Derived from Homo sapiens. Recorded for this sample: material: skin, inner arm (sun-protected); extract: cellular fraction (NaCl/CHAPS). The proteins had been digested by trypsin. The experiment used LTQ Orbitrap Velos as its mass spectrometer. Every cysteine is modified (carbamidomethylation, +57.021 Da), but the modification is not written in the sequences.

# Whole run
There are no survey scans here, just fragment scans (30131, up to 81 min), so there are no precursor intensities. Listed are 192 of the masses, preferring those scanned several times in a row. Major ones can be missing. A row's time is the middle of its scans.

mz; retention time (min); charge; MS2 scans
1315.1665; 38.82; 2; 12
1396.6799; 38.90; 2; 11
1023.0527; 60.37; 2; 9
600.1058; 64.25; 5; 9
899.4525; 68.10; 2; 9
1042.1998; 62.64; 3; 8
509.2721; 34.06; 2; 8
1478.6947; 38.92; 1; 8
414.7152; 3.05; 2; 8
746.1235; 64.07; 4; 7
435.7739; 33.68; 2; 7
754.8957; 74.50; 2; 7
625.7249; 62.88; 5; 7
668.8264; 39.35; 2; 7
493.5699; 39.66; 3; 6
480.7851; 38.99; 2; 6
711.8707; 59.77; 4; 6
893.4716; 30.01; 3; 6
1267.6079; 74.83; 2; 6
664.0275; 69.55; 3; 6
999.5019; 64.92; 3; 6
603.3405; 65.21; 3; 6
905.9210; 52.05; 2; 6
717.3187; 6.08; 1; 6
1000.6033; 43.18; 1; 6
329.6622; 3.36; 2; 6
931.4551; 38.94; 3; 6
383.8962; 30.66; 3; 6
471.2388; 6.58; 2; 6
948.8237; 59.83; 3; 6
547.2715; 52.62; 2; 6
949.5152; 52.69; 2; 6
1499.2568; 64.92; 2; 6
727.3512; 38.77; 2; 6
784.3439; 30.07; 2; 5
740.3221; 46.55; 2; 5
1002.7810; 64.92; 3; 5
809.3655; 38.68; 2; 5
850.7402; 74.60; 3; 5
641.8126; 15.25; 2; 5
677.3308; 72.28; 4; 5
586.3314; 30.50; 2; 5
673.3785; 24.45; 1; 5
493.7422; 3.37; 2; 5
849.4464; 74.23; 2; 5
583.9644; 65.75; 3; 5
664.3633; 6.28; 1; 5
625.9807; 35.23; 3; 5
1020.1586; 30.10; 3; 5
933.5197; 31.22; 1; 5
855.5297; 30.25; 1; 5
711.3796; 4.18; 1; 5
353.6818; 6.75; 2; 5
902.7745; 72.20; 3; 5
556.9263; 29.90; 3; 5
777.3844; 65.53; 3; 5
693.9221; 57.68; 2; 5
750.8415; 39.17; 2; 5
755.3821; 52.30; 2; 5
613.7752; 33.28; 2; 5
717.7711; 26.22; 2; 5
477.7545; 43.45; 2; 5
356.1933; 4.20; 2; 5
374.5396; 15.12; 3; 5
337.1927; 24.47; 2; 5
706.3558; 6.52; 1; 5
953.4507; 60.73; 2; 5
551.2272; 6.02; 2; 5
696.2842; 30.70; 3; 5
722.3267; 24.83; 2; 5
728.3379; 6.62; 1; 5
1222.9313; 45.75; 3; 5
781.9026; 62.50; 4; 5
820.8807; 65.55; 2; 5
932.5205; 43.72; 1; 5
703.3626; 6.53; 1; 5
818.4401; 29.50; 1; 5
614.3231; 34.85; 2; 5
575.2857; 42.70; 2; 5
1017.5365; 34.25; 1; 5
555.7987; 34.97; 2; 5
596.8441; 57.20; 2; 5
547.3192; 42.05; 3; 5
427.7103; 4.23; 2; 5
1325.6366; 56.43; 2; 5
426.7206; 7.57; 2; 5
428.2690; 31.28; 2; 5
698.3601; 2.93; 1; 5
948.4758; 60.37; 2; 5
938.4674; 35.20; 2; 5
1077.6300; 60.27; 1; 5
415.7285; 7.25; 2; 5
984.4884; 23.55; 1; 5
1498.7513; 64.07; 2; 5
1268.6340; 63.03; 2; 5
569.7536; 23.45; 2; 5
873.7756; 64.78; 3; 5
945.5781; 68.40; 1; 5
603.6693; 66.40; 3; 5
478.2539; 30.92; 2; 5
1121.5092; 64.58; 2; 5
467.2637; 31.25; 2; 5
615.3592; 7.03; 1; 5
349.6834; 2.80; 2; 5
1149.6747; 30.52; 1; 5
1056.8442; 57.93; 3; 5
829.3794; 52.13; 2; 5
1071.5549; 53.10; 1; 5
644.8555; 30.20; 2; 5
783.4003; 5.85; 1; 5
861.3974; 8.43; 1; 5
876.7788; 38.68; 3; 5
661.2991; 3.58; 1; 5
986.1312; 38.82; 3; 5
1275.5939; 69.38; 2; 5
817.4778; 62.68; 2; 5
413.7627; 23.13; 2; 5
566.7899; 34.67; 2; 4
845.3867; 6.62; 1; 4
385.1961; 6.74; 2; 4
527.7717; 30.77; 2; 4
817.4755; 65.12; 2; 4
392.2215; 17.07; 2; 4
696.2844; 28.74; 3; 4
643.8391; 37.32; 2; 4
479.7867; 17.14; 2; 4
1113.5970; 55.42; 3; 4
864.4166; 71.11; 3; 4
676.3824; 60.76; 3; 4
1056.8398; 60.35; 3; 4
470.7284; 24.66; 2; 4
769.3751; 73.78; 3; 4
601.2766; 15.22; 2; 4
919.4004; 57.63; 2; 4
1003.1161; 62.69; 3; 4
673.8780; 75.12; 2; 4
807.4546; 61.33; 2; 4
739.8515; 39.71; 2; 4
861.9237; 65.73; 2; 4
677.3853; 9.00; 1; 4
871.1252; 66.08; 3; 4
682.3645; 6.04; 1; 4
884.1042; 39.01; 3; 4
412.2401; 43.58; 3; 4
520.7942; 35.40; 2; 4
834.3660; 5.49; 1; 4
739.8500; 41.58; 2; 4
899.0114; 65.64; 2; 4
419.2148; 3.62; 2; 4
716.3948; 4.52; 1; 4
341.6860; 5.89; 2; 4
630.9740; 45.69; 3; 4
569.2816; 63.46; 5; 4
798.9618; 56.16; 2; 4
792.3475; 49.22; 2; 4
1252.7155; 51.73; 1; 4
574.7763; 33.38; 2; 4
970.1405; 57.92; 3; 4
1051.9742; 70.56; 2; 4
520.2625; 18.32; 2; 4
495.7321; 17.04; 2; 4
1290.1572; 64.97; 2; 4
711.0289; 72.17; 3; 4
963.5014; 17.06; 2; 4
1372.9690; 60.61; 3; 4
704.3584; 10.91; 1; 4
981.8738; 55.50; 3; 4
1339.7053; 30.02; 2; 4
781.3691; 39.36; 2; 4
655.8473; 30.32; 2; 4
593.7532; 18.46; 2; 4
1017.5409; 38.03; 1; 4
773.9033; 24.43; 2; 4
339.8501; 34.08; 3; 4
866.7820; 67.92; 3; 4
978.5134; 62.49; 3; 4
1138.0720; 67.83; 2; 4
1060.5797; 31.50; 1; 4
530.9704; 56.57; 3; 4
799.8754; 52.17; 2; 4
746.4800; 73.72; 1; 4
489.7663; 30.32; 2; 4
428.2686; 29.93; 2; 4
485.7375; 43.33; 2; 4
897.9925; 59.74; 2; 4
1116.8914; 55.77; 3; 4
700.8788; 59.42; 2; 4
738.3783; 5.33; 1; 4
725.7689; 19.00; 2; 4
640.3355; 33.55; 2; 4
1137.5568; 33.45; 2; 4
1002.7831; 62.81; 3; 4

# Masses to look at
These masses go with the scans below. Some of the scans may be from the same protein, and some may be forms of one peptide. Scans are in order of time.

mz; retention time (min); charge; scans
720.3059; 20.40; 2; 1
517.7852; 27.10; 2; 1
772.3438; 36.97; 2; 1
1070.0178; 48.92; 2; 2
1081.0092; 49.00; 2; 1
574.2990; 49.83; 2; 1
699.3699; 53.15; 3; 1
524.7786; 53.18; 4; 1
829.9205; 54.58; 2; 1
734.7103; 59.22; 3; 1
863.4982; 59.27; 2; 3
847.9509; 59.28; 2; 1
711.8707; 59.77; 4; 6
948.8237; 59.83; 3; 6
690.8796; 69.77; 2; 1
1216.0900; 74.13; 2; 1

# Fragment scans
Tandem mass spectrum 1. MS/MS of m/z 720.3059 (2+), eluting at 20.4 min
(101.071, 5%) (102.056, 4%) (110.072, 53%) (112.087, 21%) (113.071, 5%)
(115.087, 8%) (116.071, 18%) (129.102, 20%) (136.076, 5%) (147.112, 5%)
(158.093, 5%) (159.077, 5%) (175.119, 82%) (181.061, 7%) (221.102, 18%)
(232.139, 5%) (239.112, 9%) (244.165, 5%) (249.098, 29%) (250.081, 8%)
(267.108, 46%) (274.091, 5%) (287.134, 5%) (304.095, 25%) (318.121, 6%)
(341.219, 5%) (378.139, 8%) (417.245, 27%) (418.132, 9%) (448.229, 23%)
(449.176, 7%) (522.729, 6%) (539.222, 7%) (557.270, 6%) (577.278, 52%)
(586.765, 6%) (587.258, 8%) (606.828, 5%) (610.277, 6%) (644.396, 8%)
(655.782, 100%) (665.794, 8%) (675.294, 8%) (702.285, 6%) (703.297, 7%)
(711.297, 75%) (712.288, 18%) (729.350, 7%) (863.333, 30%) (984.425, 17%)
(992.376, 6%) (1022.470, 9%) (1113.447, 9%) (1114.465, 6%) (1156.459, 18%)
Interpreted peaks: [(175.119, "y1"), (448.229, "y3"), (577.278, "y4"), (1022.470, "y8"), (587.258, "y9^2"), (655.782, "y10^2"), (267.108, "b2"), (418.132, "b3"), (863.333, "b7"), (992.376, "b8"), (158.093, "y1-17"), (318.121, "y2-17"), (1156.459, "y9-17"), (249.098, "b2-18"), (102.056, "a1"), (239.112, "a2"), (711.297, "precursor-18^2"), (110.072, "immonium H"), (112.087, "immonium R-17")]
Candidate peptides:
1. EHEAMKDELCR and a sodium ion in place of a proton (+21.982 Da), position not fixed by the fragments: probable
Source protein: Microfibrillar-associated protein 5 (MFAP5, Q13361)

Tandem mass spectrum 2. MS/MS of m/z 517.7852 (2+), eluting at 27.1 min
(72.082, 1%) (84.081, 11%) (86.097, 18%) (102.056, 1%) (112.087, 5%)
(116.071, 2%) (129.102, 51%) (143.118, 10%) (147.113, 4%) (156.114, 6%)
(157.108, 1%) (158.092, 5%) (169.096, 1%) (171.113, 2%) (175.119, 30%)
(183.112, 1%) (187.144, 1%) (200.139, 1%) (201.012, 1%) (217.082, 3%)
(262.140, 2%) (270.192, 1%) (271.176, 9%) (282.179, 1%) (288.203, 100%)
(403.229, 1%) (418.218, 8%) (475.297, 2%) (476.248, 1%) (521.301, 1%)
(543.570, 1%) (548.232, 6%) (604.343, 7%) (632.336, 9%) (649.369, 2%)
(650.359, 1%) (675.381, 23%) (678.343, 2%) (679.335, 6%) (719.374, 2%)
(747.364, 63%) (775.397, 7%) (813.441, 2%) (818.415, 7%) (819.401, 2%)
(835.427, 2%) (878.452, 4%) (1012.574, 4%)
Interpreted peaks: [(175.119, "y1"), (288.203, "y2"), (403.229, "y3"), (835.427, "y7"), (418.218, "y7^2"), (200.139, "b2"), (632.336, "b6"), (747.364, "b7"), (157.108, "y1-18"), (158.092, "y1-17"), (270.192, "y2-18"), (271.176, "y2-17"), (183.112, "b2-17"), (604.343, "a6"), (719.374, "a7"), (169.096, "int(PA)"), (282.179, "int(PAL)"), (548.232, "int(PALE[Cation:Na]D)"), (84.081, "immonium K-17"), (86.097, "immonium L/I"), (112.087, "immonium R-17")]
Candidate peptides:
1. AKPALEDLR, carrying a sodium ion in place of a proton (+21.982 Da) at an undetermined site: probable
Source protein: Apolipoprotein A-I (APOA1, P02647)

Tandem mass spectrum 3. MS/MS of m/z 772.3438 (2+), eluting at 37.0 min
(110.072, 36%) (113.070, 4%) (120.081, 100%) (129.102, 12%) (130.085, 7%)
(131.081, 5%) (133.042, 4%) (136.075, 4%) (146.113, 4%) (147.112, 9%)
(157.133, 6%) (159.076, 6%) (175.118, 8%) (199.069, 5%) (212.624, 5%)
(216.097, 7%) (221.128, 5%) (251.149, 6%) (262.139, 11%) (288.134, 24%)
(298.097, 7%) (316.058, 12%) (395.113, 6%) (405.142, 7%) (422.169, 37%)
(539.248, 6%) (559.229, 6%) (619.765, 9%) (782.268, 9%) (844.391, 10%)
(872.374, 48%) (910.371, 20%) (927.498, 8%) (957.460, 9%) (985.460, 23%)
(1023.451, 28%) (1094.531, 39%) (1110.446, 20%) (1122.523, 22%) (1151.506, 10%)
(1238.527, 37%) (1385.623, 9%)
Interpreted peaks: [(147.112, "y1"), (262.139, "y2"), (422.169, "y3"), (559.229, "y4"), (910.371, "y7"), (1023.451, "y8"), (1151.506, "y9"), (1238.527, "y10"), (619.765, "y10^2"), (1385.623, "y11"), (159.076, "b2"), (872.374, "b8"), (985.460, "b9"), (1122.523, "b10"), (129.102, "y1-18"), (130.085, "y1-17"), (405.142, "y3-17"), (288.134, "b3-18"), (131.081, "a2"), (957.460, "a9"), (216.097, "int(SQ)"), (251.149, "int(LH)"), (298.097, "int(HC)"), (110.072, "immonium H"), (120.081, "immonium F"), (133.042, "immonium C(cam)")]
Candidate peptides:
1. GTFSQLSELHCDK with a sodium ion in place of a proton (+21.982 Da); the site is not settled: probable
Source protein: Hemoglobin subunit delta (HBD, P02042) (or a close relative)

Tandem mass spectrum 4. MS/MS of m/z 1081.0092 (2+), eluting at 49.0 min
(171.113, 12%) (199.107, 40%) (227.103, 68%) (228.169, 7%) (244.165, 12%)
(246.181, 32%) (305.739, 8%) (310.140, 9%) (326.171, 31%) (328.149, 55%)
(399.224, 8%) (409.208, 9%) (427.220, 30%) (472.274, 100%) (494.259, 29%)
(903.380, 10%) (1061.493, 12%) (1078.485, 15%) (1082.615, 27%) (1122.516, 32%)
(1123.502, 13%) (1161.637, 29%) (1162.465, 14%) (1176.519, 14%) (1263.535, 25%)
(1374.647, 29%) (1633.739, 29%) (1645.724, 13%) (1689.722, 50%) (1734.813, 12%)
Interpreted peaks: [(246.181, "y2"), (472.274, "y4"), (1061.493, "y9"), (1176.519, "y10"), (1374.647, "y12"), (1633.739, "y14"), (1734.813, "y15"), (199.107, "b2"), (328.149, "b3"), (427.220, "b4"), (1689.722, "b15"), (228.169, "y2-18"), (310.140, "b3-18"), (409.208, "b4-18"), (171.113, "a2"), (399.224, "a4"), (227.103, "int(PE)"), (326.171, "int(PEV)")]
Candidate peptides:
1. TPEVTCVVVDVSHEDPEVK, carrying a sodium ion in place of a proton (+21.982 Da) at an undetermined site: probable
Source protein: Immunoglobulin gamma-1 heavy chain (P0DOX5) (or a close relative)

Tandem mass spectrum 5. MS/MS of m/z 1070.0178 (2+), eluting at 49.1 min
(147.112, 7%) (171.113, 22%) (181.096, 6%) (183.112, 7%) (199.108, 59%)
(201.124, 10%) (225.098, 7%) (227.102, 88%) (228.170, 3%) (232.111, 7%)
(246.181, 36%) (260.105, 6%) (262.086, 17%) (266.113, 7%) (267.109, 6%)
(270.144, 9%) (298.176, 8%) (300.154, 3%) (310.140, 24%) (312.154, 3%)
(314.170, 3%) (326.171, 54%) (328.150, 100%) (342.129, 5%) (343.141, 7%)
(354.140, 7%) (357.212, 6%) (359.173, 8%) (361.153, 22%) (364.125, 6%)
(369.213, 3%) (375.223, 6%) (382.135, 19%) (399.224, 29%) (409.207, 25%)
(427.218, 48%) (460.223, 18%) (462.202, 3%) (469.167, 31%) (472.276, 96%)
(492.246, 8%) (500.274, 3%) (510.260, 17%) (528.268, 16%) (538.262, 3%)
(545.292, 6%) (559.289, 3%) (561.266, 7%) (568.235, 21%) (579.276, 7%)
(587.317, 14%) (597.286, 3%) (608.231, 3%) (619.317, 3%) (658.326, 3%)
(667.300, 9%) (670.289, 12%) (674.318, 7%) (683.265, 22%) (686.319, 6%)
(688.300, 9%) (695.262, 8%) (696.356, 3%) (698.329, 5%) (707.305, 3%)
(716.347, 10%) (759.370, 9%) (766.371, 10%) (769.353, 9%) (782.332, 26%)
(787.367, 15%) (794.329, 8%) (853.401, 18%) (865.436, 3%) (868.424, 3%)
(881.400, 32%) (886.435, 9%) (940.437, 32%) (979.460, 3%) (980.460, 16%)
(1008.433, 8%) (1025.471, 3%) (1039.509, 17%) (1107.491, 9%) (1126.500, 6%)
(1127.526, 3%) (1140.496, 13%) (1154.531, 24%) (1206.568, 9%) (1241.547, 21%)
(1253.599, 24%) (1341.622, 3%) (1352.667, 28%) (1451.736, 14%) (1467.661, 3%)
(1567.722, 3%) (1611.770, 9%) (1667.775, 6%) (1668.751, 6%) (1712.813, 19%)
Against scan 4, the neutral mass is about 21.98 Da lighter. The peaks in common include that scan's b2, b3, b4, y2 and y4. Moved by the same mass: scan 4's y9 to 1039.509, y10 to 1154.531, y12 to 1352.667, y14 to 1611.770, y15 to 1712.813.
Interpreted peaks: [(147.112, "y1"), (246.181, "y2"), (375.223, "y3"), (472.276, "y4"), (716.347, "y6"), (853.401, "y7"), (940.437, "y8"), (1039.509, "y9"), (1154.531, "y10"), (1253.599, "y11"), (1352.667, "y12"), (1451.736, "y13"), (1611.770, "y14"), (1712.813, "y15"), (199.108, "b2"), (328.150, "b3"), (427.218, "b4"), (528.268, "b5"), (688.300, "b6"), (787.367, "b7"), (886.435, "b8"), (228.170, "y2-18"), (357.212, "y3-18"), (698.329, "y6-18"), (181.096, "b2-18"), (310.140, "b3-18"), (409.207, "b4-18"), (510.260, "b5-18"), (670.289, "b6-18"), (769.353, "b7-18"), (868.424, "b8-18"), (171.113, "a2"), (300.154, "a3"), (399.224, "a4"), (500.274, "a5"), (759.370, "a7"), (183.112, "int(VT-18)"), (201.124, "int(VT)"), (225.098, "int(SH)"), (227.102, "int(PE)"), (232.111, "int(CV-28)"), (260.105, "int(CV)"), (262.086, "int(TC)"), (267.109, "int(HE)"), (314.170, "int(VVD)"), (326.171, "int(PEV)"), (342.129, "int(EDP)"), (343.141, "int(VTC-18)"), (354.140, "int(SHE)"), (359.173, "int(CVV)"), (361.153, "int(VTC)"), (364.125, "int(HED-18)"), (382.135, "int(HED)"), (460.223, "int(VTCV)"), (469.167, "int(SHED)"), (686.319, "int(PEVTCV)")]
Candidate peptides:
1. TPEVTCVVVDVSHEDPEVK: confident
Source protein: Immunoglobulin gamma-1 heavy chain (P0DOX5) (or a close relative)

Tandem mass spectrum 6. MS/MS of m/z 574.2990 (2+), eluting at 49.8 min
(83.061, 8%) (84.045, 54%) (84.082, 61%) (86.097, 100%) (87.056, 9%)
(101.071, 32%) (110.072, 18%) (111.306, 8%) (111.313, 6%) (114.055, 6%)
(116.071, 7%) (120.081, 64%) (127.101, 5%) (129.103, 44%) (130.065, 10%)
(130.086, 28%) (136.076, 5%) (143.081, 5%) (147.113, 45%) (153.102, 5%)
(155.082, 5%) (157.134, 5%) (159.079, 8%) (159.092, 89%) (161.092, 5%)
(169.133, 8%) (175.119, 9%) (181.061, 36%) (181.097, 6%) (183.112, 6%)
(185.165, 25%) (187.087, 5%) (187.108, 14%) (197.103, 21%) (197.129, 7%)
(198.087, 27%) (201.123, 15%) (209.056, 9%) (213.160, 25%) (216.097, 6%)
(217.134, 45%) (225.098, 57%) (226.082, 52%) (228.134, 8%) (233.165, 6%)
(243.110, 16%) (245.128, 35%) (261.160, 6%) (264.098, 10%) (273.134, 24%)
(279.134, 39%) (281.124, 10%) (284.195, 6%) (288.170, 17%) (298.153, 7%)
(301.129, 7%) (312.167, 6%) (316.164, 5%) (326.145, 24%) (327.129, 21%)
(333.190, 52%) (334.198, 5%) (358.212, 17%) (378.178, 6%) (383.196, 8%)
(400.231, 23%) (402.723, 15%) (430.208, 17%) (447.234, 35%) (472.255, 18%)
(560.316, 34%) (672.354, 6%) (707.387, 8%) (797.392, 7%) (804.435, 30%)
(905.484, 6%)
Interpreted peaks: [(147.113, "y1"), (333.190, "y2"), (447.234, "y3"), (560.316, "y4"), (707.387, "y5"), (804.435, "y6"), (402.723, "y6^2"), (905.484, "y7"), (243.110, "b2"), (129.103, "y1-18"), (130.086, "y1-17"), (430.208, "y3-17"), (225.098, "b2-18"), (226.082, "b2-17"), (326.145, "b3-18"), (327.129, "b3-17"), (797.392, "b7-18"), (101.071, "a1"), (316.164, "a3"), (198.087, "int(NT-18)"), (216.097, "int(NT)"), (217.134, "int(PF-28)"), (228.134, "int(LN)"), (233.165, "int(FL-28)"), (245.128, "int(PF)"), (261.160, "int(FL)"), (273.134, "int(NW-28)"), (301.129, "int(NW)"), (358.212, "int(PFL)"), (472.255, "int(PFLN)"), (84.045, "immonium Q-17"), (84.082, "immonium K-17"), (86.097, "immonium L/I"), (87.056, "immonium N"), (120.081, "immonium F"), (159.092, "immonium W")]
Candidate peptides:
1. QNTPFLNWK: confident
Source protein: Dermokine (DMKN, Q6E0U4)

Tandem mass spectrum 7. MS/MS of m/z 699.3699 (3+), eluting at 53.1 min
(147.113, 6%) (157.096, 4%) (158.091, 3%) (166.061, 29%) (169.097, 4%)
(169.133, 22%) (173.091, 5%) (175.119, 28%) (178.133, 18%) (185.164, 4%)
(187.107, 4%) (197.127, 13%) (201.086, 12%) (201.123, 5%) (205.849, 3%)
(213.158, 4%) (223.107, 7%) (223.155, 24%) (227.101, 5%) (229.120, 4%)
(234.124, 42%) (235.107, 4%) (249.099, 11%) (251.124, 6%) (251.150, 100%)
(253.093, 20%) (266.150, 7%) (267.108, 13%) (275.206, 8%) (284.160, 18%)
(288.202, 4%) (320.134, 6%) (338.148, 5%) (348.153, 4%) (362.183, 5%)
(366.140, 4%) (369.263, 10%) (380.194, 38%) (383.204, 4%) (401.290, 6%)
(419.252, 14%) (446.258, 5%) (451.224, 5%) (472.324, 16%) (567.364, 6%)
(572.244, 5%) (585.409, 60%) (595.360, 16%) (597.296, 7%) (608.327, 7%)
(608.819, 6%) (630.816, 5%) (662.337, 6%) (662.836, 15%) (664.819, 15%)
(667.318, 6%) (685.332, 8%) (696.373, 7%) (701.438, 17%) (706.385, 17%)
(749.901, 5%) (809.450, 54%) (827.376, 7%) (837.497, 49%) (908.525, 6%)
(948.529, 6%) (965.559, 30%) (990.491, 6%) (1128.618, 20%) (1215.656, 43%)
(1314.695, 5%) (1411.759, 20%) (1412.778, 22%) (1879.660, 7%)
Interpreted peaks: [(175.119, "y1"), (288.202, "y2"), (401.290, "y3"), (472.324, "y4"), (585.409, "y5"), (837.497, "y7"), (419.252, "y7^2"), (965.559, "y8"), (1128.618, "y9"), (1215.656, "y10"), (608.327, "y10^2"), (1314.695, "y11"), (1411.759, "y12"), (706.385, "y12^2"), (749.901, "y13^2"), (251.150, "b2"), (380.194, "b3"), (451.224, "b4"), (685.332, "b6"), (158.091, "y1-17"), (948.529, "y8-17"), (362.183, "b3-18"), (667.318, "b6-18"), (223.155, "a2"), (169.097, "int(VS-18)"), (169.133, "int(PV-28)"), (173.091, "int(EA-28)"), (187.107, "int(VS)"), (197.127, "int(PV)"), (201.086, "int(EA)"), (201.123, "int(DL-28)"), (229.120, "int(DL)"), (235.107, "int(FS)"), (249.099, "int(HE-18)"), (253.093, "int(HD)"), (266.150, "int(SPV-18)"), (267.108, "int(HE)"), (284.160, "int(SPV)"), (320.134, "int(HEA-18)"), (338.148, "int(HEA)"), (348.153, "int(EAF)")]
Candidate peptides:
1. LHEAFSPVSYQHDLALLR: confident
Source protein: Coagulation factor XII (F12, P00748)

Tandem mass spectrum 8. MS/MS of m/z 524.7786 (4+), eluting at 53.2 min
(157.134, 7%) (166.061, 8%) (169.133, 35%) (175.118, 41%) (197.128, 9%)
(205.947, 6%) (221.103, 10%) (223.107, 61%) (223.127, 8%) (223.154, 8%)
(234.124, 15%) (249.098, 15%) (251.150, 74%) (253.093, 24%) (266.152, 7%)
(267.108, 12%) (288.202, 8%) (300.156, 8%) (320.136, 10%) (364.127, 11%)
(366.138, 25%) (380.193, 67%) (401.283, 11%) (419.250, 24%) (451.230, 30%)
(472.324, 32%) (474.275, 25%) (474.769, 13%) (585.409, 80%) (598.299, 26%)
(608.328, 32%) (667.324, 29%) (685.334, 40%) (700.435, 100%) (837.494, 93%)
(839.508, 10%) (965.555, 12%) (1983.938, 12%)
Same neutral mass as scan 7, at another charge and at about the same time. The peaks in common include scan 7's y2, y3, y4, y5, y7, y7^2, y8 and y10^2.
Interpreted peaks: [(175.118, "y1"), (288.202, "y2"), (401.283, "y3"), (472.324, "y4"), (585.409, "y5"), (700.435, "y6"), (837.494, "y7"), (419.250, "y7^2"), (965.555, "y8"), (608.328, "y10^2"), (251.150, "b2"), (380.193, "b3"), (451.230, "b4"), (598.299, "b5"), (685.334, "b6"), (474.275, "y8-18^2"), (474.769, "y8-17^2"), (667.324, "b6-18"), (223.154, "a2"), (169.133, "int(PV-28)"), (197.128, "int(PV)"), (249.098, "int(HE-18)"), (253.093, "int(HD)"), (267.108, "int(HE)"), (300.156, "int(DLA)")]
Candidate peptides:
1. LHEAFSPVSYQHDLALLR: confident
Source protein: Coagulation factor XII (F12, P00748)

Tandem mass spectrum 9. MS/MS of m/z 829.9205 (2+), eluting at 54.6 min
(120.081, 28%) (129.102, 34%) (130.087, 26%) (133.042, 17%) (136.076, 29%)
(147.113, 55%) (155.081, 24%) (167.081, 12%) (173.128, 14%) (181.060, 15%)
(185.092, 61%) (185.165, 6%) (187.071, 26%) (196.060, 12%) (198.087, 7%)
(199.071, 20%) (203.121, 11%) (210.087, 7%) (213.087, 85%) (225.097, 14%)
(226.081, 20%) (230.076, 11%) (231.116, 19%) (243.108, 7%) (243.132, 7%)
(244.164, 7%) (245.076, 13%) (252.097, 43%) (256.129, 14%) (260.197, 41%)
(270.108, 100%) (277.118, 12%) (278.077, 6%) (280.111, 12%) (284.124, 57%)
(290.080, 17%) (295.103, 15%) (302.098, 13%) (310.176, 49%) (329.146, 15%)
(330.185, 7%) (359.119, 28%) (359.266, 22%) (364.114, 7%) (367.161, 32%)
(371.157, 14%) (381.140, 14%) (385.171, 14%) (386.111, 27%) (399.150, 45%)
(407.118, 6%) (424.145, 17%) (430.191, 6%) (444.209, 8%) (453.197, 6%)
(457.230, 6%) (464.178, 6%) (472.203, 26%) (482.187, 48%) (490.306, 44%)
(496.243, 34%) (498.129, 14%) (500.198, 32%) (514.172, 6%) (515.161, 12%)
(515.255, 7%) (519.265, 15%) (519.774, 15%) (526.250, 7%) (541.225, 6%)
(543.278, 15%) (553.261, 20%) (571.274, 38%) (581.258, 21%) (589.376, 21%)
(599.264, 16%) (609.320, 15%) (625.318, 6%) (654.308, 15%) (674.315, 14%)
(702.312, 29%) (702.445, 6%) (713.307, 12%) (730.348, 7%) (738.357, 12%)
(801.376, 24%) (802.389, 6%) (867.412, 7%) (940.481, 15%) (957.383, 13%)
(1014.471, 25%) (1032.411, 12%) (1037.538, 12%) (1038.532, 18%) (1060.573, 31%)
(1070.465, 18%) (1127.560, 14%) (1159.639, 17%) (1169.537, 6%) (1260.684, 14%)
Interpreted peaks: [(147.113, "y1"), (260.197, "y2"), (359.266, "y3"), (490.306, "y4"), (589.376, "y5"), (1060.573, "y10"), (1159.639, "y11"), (1260.684, "y12"), (213.087, "b2"), (270.108, "b3"), (399.150, "b4"), (500.198, "b5"), (599.264, "b6"), (713.307, "b8"), (957.383, "b10"), (1070.465, "b11"), (1169.537, "b12"), (129.102, "y1-18"), (130.087, "y1-17"), (252.097, "b3-18"), (381.140, "b4-18"), (482.187, "b5-18"), (581.258, "b6-18"), (185.092, "a2"), (371.157, "a4"), (472.203, "a5"), (571.274, "a6"), (230.076, "int(GGD)"), (284.124, "int(PGE)"), (302.098, "int(GDE)"), (329.146, "int(VGGD)"), (330.185, "int(VMV)"), (359.119, "int(GGDE)"), (385.171, "int(PGET)"), (457.230, "int(DEIV)")]
Candidate peptides:
1. DPGETVGGDEIVMVIK: confident
Source protein: Caspase-14 (CASP14, P31944)

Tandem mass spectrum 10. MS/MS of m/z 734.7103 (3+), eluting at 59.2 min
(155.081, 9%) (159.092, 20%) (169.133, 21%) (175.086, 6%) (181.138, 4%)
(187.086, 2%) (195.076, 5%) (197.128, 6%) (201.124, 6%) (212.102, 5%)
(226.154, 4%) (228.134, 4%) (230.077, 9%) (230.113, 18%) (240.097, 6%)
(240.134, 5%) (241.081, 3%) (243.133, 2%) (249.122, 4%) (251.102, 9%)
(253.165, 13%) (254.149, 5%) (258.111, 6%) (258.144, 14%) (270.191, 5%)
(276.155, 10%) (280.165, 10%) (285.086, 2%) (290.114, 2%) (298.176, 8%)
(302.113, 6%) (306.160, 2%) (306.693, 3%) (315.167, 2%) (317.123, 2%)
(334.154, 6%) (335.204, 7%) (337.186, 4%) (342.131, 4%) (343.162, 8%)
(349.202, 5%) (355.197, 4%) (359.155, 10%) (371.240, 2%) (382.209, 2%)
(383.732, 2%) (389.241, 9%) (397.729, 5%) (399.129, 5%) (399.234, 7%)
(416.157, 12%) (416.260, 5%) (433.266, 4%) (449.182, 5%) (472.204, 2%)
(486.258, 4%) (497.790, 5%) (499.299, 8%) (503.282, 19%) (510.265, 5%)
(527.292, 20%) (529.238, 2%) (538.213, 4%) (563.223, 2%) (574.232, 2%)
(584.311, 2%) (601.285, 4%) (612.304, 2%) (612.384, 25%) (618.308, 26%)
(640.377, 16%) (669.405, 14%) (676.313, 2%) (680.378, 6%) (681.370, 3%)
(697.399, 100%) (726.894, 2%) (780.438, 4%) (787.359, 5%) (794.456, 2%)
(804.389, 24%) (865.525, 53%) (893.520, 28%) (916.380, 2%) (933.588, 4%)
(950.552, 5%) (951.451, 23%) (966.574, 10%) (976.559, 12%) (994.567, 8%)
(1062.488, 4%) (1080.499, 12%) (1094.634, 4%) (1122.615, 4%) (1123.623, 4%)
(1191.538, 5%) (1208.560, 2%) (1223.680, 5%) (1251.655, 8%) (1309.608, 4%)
Interpreted peaks: [(276.155, "y2"), (389.241, "y3"), (503.282, "y4"), (618.308, "y5"), (804.389, "y6"), (951.451, "y7"), (1080.499, "y8"), (1208.560, "y9"), (1309.608, "y10"), (270.191, "b2"), (399.234, "b3"), (527.292, "b4"), (640.377, "b5"), (697.399, "b6"), (349.202, "b6^2"), (794.456, "b7"), (397.729, "b7^2"), (893.520, "b8"), (994.567, "b9"), (497.790, "b9^2"), (1122.615, "b10"), (1251.655, "b11"), (258.144, "y2-18"), (486.258, "y4-17"), (601.285, "y5-17"), (787.359, "y6-17"), (1062.488, "y8-18"), (1191.538, "y9-17"), (253.165, "b2-17"), (382.209, "b3-17"), (510.265, "b4-17"), (680.378, "b6-17"), (976.559, "b9-18"), (371.240, "a3"), (499.299, "a4"), (612.384, "a5"), (669.405, "a6"), (865.525, "a8"), (966.574, "a9"), (1094.634, "a10"), (1223.680, "a11"), (155.081, "int(GP)"), (169.133, "int(PV-28)"), (197.128, "int(PV)"), (201.124, "int(VT)"), (212.102, "int(TQ-18)"), (228.134, "int(NL)"), (230.077, "int(DN)"), (230.113, "int(TQ)"), (243.133, "int(LE)"), (254.149, "int(GPV)"), (280.165, "int(PVT-18)"), (298.176, "int(PVT)"), (302.113, "int(WD)"), (306.160, "int(FW-28)"), (334.154, "int(FW)"), (343.162, "int(DNL)"), (355.197, "int(GPVT)"), (359.155, "int(TQE)"), (416.157, "int(WDN)"), (449.182, "int(FWD)"), (472.204, "int(DNLE)"), (529.238, "int(WDNL)"), (563.223, "int(FWDN)"), (159.092, "immonium W"), (1123.623, "b10 iso1")]
Candidate peptides:
1. LREQLGPVTQEFWDNLEK: confident
Source protein: Apolipoprotein A-I (APOA1, P02647)

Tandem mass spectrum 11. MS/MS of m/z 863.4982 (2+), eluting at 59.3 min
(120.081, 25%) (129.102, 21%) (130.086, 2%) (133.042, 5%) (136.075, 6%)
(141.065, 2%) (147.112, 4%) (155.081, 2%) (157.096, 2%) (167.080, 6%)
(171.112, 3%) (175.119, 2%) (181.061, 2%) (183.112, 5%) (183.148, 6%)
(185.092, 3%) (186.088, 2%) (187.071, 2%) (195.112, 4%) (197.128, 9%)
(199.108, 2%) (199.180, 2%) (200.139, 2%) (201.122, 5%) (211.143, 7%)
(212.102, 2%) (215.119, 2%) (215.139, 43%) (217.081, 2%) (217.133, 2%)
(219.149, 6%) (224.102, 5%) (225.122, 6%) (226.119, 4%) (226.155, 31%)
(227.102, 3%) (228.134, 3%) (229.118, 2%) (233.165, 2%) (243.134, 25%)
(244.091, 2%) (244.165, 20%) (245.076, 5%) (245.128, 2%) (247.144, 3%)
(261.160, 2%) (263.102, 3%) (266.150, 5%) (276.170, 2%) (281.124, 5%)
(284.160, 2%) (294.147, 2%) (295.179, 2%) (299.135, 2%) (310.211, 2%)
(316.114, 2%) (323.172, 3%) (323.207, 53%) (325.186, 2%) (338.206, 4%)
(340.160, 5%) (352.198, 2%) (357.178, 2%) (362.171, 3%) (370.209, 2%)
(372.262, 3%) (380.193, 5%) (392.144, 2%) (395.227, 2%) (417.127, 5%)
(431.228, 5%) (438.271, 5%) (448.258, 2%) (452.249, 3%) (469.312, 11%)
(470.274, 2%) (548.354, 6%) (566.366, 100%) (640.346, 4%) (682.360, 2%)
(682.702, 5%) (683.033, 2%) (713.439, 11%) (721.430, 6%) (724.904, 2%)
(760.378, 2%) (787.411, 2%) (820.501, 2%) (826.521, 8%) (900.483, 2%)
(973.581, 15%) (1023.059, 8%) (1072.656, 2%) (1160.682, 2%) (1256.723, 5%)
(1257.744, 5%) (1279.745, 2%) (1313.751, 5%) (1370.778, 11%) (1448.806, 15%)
Interpreted peaks: [(147.112, "y1"), (244.165, "y2"), (372.262, "y3"), (469.312, "y4"), (566.366, "y5"), (713.439, "y6"), (826.521, "y7"), (973.581, "y8"), (1072.656, "y9"), (1256.723, "y11"), (1313.751, "y12"), (1370.778, "y13"), (243.134, "b2"), (900.483, "b9"), (129.102, "y1-18"), (130.086, "y1-17"), (226.155, "y2-18"), (225.122, "b2-18"), (338.206, "b3-18"), (395.227, "b4-18"), (452.249, "b5-18"), (215.139, "a2"), (155.081, "int(GP)"), (157.096, "int(PS-28)"), (167.080, "int(PS-18)"), (171.112, "int(LG)"), (185.092, "int(PS)"), (195.112, "int(PP)"), (212.102, "int(GGP)"), (217.133, "int(FP-28)"), (219.149, "int(VF-28)"), (228.134, "int(LGG)"), (233.165, "int(FL-28)"), (245.128, "int(FP)"), (247.144, "int(VF)"), (261.160, "int(FL)"), (266.150, "int(PSV-18)"), (284.160, "int(PSV)"), (299.135, "int(GGPS)"), (323.207, "int(PPK)"), (325.186, "int(LGGP)"), (431.228, "int(PSVF)"), (470.274, "int(FPPK)"), (120.081, "immonium F")]
Candidate peptides:
1. ELLGGPSVFLFPPKPK: probable
2. ELLGGPSVFIFPPKPK: unlikely
Source protein: Immunoglobulin gamma-1 heavy chain (P0DOX5) (or a close relative)

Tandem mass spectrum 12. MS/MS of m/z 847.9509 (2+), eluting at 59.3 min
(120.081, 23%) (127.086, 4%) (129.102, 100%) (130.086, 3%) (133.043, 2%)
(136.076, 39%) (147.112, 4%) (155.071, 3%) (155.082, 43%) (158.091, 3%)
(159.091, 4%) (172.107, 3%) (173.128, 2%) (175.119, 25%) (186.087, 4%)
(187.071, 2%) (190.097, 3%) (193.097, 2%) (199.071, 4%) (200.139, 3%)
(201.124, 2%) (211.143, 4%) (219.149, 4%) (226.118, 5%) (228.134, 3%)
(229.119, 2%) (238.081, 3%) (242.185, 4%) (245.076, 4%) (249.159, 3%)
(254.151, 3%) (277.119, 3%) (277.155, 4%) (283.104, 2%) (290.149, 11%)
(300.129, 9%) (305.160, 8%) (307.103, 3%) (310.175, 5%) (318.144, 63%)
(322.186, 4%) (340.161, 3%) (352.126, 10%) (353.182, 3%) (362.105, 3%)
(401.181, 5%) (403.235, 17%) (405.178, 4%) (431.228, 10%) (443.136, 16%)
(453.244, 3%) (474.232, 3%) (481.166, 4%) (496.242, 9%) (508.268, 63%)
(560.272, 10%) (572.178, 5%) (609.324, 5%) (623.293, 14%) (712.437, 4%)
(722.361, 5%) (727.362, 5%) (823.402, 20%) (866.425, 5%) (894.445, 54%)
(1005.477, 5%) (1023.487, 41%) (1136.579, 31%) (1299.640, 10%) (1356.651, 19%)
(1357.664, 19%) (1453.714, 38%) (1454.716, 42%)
Interpreted peaks: [(175.119, "y1"), (322.186, "y2"), (508.268, "y3"), (623.293, "y4"), (722.361, "y5"), (823.402, "y6"), (894.445, "y7"), (1023.487, "y8"), (1136.579, "y9"), (1299.640, "y10"), (1356.651, "y11"), (1453.714, "y12"), (727.362, "y12^2"), (242.185, "b2"), (158.091, "y1-17"), (305.160, "y2-17"), (1005.477, "y8-18"), (560.272, "y9-17^2"), (127.086, "int(PG-28)"), (155.082, "int(PG)"), (173.128, "int(TV-28)"), (201.124, "int(TV)"), (249.159, "int(YL-28)"), (277.155, "int(YL)"), (318.144, "int(PGY)"), (401.181, "int(VDW)"), (431.228, "int(PGYL)"), (120.081, "immonium F"), (136.076, "immonium Y"), (159.091, "immonium W"), (1357.664, "y11 iso1"), (1454.716, "y12 iso1")]
Candidate peptides:
1. LKPGYLEATVDWFR: confident
Source protein: Inorganic pyrophosphatase (PPA1, Q15181)

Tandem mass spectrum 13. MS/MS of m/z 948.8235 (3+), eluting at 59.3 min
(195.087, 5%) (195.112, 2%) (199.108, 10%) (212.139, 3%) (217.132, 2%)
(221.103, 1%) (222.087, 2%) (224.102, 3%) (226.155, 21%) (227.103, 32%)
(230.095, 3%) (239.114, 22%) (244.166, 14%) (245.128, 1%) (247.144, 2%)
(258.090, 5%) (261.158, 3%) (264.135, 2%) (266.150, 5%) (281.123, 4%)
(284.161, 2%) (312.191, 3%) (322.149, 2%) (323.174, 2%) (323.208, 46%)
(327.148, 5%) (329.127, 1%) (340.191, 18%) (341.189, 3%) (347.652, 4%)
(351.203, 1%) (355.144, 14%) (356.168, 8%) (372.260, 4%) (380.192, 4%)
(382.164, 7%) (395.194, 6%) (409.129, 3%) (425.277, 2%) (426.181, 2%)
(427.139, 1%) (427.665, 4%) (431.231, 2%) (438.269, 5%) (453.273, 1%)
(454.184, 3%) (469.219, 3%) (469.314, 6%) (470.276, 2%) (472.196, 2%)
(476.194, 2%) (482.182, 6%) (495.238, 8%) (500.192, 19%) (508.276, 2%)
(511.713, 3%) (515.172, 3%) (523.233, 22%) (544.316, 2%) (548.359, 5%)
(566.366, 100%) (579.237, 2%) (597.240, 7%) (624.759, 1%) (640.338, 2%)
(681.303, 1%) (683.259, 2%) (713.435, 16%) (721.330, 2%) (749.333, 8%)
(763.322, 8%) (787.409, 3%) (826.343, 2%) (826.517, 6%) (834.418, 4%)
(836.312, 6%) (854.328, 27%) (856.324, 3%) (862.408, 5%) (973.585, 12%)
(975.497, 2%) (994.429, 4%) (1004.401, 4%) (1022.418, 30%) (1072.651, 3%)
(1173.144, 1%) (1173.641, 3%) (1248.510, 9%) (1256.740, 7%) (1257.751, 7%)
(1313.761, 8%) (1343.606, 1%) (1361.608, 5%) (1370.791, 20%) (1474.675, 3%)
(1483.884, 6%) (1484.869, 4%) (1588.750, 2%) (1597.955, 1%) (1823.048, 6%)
Against scan 11, this peptide measures about 1118.47 Da heavier. The peaks in common include that scan's y5, y6, y7, y8, y9, y11, y12 and y13. Moved by the same mass: scan 11's b2 to 1361.608 (b12 here).
Interpreted peaks: [(244.166, "y2"), (372.260, "y3"), (469.314, "y4"), (566.366, "y5"), (713.435, "y6"), (826.517, "y7"), (973.585, "y8"), (1072.651, "y9"), (1256.740, "y11"), (1313.761, "y12"), (1370.791, "y13"), (1823.048, "y17"), (1173.144, "y22^2"), (239.114, "b2"), (500.192, "b4"), (597.240, "b5"), (347.652, "b6^2"), (854.328, "b7"), (427.665, "b7^2"), (476.194, "b8^2"), (1022.418, "b9"), (511.713, "b9^2"), (1248.510, "b11"), (624.759, "b11^2"), (1361.608, "b12"), (681.303, "b12^2"), (1474.675, "b13"), (226.155, "y2-18"), (221.103, "b2-18"), (322.149, "b3-18"), (482.182, "b4-18"), (579.237, "b5-18"), (836.312, "b7-18"), (1004.401, "b9-18"), (472.196, "a4"), (994.429, "a9"), (195.112, "int(PP)"), (199.108, "int(PE-28)"), (217.132, "int(FP-28)"), (227.103, "int(PE)"), (230.095, "int(CP-28)"), (245.128, "int(FP)"), (247.144, "int(VF)"), (258.090, "int(CP)"), (261.158, "int(FL)"), (266.150, "int(PAP)"), (284.161, "int(PSV)"), (323.208, "int(PPK)"), (329.127, "int(CPA)"), (355.144, "int(CPP)"), (395.194, "int(PAPE)"), (426.181, "int(PCPA)"), (431.231, "int(PSVF)"), (453.273, "int(PELL)"), (470.276, "int(FPPK)"), (508.276, "int(PAPEL)"), (515.172, "int(CPPC)"), (523.233, "int(PPCPA)"), (544.316, "int(PSVFL)"), (1173.641, "y22^2 iso1"), (1257.751, "y11 iso1")]
Candidate peptides:
1. THTCPPCPAPELLGGPSVFLFPPKPK: confident
Source protein: Immunoglobulin gamma-1 heavy chain (P0DOX5) (or a close relative)

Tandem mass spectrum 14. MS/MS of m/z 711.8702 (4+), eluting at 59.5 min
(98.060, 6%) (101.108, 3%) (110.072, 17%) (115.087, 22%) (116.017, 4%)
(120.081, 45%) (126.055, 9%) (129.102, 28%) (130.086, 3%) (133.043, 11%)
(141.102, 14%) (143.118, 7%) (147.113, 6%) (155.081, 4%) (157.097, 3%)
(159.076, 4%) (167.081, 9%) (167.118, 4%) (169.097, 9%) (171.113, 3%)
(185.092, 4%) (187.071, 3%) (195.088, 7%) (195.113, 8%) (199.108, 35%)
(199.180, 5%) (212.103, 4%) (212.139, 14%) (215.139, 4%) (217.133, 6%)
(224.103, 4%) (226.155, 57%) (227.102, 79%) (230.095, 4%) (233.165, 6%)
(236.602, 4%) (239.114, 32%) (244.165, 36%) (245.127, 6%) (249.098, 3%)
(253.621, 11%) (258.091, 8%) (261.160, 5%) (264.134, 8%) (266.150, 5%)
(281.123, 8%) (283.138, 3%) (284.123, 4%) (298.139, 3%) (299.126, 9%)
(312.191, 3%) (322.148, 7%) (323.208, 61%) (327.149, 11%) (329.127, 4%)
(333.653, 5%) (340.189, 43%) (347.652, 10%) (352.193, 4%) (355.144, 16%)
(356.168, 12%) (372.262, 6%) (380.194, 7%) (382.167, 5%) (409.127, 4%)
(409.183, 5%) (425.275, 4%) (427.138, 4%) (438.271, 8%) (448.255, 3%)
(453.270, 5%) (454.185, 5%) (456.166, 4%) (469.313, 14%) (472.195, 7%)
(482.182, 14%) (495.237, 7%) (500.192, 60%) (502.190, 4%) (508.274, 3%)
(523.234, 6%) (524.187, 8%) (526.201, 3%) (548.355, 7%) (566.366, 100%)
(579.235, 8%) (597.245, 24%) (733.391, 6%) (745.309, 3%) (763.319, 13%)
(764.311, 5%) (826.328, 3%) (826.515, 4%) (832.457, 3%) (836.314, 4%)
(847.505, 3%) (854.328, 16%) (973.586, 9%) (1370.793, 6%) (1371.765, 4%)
The same neutral mass as scan 13, in a different charge state and at about the same time. Shared peaks include that scan's b7, y2, y3, y4, y5, y7, y8 and y13.
Interpreted peaks: [(147.113, "y1"), (244.165, "y2"), (372.262, "y3"), (469.313, "y4"), (566.366, "y5"), (826.515, "y7"), (973.586, "y8"), (1370.793, "y13"), (239.114, "b2"), (500.192, "b4"), (597.245, "b5"), (299.126, "b5^2"), (347.652, "b6^2"), (854.328, "b7"), (129.102, "y1-18"), (130.086, "y1-17"), (226.155, "y2-18"), (322.148, "b3-18"), (482.182, "b4-18"), (579.235, "b5-18"), (836.314, "b7-18"), (472.195, "a4"), (826.328, "a7"), (212.103, "int(GGP)"), (266.150, "int(PAP)"), (298.139, "int(APE)"), (323.208, "int(PPK)"), (329.127, "int(CPA)"), (340.189, "int(PEL)"), (355.144, "int(CPP)"), (453.270, "int(PELL)"), (508.274, "int(PAPEL)"), (523.234, "int(PPCPA)"), (101.108, "immonium K"), (110.072, "immonium H"), (120.081, "immonium F"), (133.043, "immonium C(cam)")]
Candidate peptides:
1. THTCPPCPAPELLGGPSVFLFPPKPK: confident
Source protein: Immunoglobulin gamma-1 heavy chain (P0DOX5) (or a close relative)

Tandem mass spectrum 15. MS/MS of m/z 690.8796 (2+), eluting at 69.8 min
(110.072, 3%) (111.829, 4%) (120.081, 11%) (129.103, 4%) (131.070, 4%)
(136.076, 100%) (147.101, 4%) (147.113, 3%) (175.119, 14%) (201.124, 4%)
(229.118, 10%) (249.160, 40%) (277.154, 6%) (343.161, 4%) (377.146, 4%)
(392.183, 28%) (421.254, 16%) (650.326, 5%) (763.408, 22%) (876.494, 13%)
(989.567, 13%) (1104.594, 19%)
Interpreted peaks: [(175.119, "y1"), (421.254, "y3"), (650.326, "y5"), (763.408, "y6"), (876.494, "y7"), (989.567, "y8"), (1104.594, "y9"), (277.154, "b2"), (392.183, "b3"), (249.160, "a2"), (201.124, "int(LD-28)"), (229.118, "int(LD)"), (343.161, "int(LND)"), (377.146, "int(NDF)"), (120.081, "immonium F"), (136.076, "immonium Y")]
Candidate peptides:
1. YLDLILNDFVR: confident
Source protein: Lysine--tRNA ligase (KARS1, Q15046)

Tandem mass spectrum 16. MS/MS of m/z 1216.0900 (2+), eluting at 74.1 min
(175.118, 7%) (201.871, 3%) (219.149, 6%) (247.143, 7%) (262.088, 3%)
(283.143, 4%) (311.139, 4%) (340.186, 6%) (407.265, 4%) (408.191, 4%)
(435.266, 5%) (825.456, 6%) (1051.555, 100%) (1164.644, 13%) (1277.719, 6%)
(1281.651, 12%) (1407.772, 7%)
Interpreted peaks: [(175.118, "y1"), (435.266, "y3"), (825.456, "y6"), (1051.555, "y8"), (1164.644, "y9"), (1277.719, "y10"), (247.143, "b2"), (219.149, "a2"), (340.186, "int(IPE)"), (408.191, "int(FIM[Oxidation])")]
Candidate peptides:
1. VFIM[Oxidation]DNCEELIPEYLNFIR: probable
Source protein: Heat shock protein HSP 90-alpha (HSP90AA1, P07900)

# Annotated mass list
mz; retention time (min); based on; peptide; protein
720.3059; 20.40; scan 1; EHEAMKDELCR and a sodium ion in place of a proton (+21.982 Da), position not fixed by the fragments; MFAP5
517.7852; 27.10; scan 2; AKPALEDLR and a sodium ion in place of a proton (+21.982 Da), position not fixed by the fragments; APOA1
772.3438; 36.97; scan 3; GTFSQLSELHCDK and a sodium ion in place of a proton (+21.982 Da), position not fixed by the fragments; HBD (or a close relative)
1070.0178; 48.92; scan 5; TPEVTCVVVDVSHEDPEVK; Immunoglobulin gamma-1 heavy chain (P0DOX5) (or a close relative)
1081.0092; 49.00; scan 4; TPEVTCVVVDVSHEDPEVK, carrying a sodium ion in place of a proton (+21.982 Da) at an undetermined site; Immunoglobulin gamma-1 heavy chain (P0DOX5) (or a close relative)
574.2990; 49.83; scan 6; QNTPFLNWK; DMKN
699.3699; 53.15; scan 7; LHEAFSPVSYQHDLALLR; F12
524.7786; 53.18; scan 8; LHEAFSPVSYQHDLALLR; F12
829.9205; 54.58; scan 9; DPGETVGGDEIVMVIK; CASP14
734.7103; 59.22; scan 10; LREQLGPVTQEFWDNLEK; APOA1
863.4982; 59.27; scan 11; ELLGGPSVFLFPPKPK; Immunoglobulin gamma-1 heavy chain (P0DOX5) (or a close relative)
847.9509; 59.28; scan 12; LKPGYLEATVDWFR; PPA1
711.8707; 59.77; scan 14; THTCPPCPAPELLGGPSVFLFPPKPK; Immunoglobulin gamma-1 heavy chain (P0DOX5) (or a close relative)
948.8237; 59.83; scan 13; THTCPPCPAPELLGGPSVFLFPPKPK; Immunoglobulin gamma-1 heavy chain (P0DOX5) (or a close relative)
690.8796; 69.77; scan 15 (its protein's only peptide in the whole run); YLDLILNDFVR; KARS1 (rests on one peptide)
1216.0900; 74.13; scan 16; VFIM[Oxidation]DNCEELIPEYLNFIR; HSP90AA1

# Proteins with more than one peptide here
- Scans 2 and 10: 2 peptides of Apolipoprotein A-I (APOA1, P02647). These scans cover residues 84-101 and 231-239 of its 267 residues.
- Scans 4, 5, 11, 13 and 14: 3 peptides of Immunoglobulin gamma-1 heavy chain (P0DOX5). These scans cover residues 225-250 and 258-276 of its 449 residues. Each could also come from a close relative.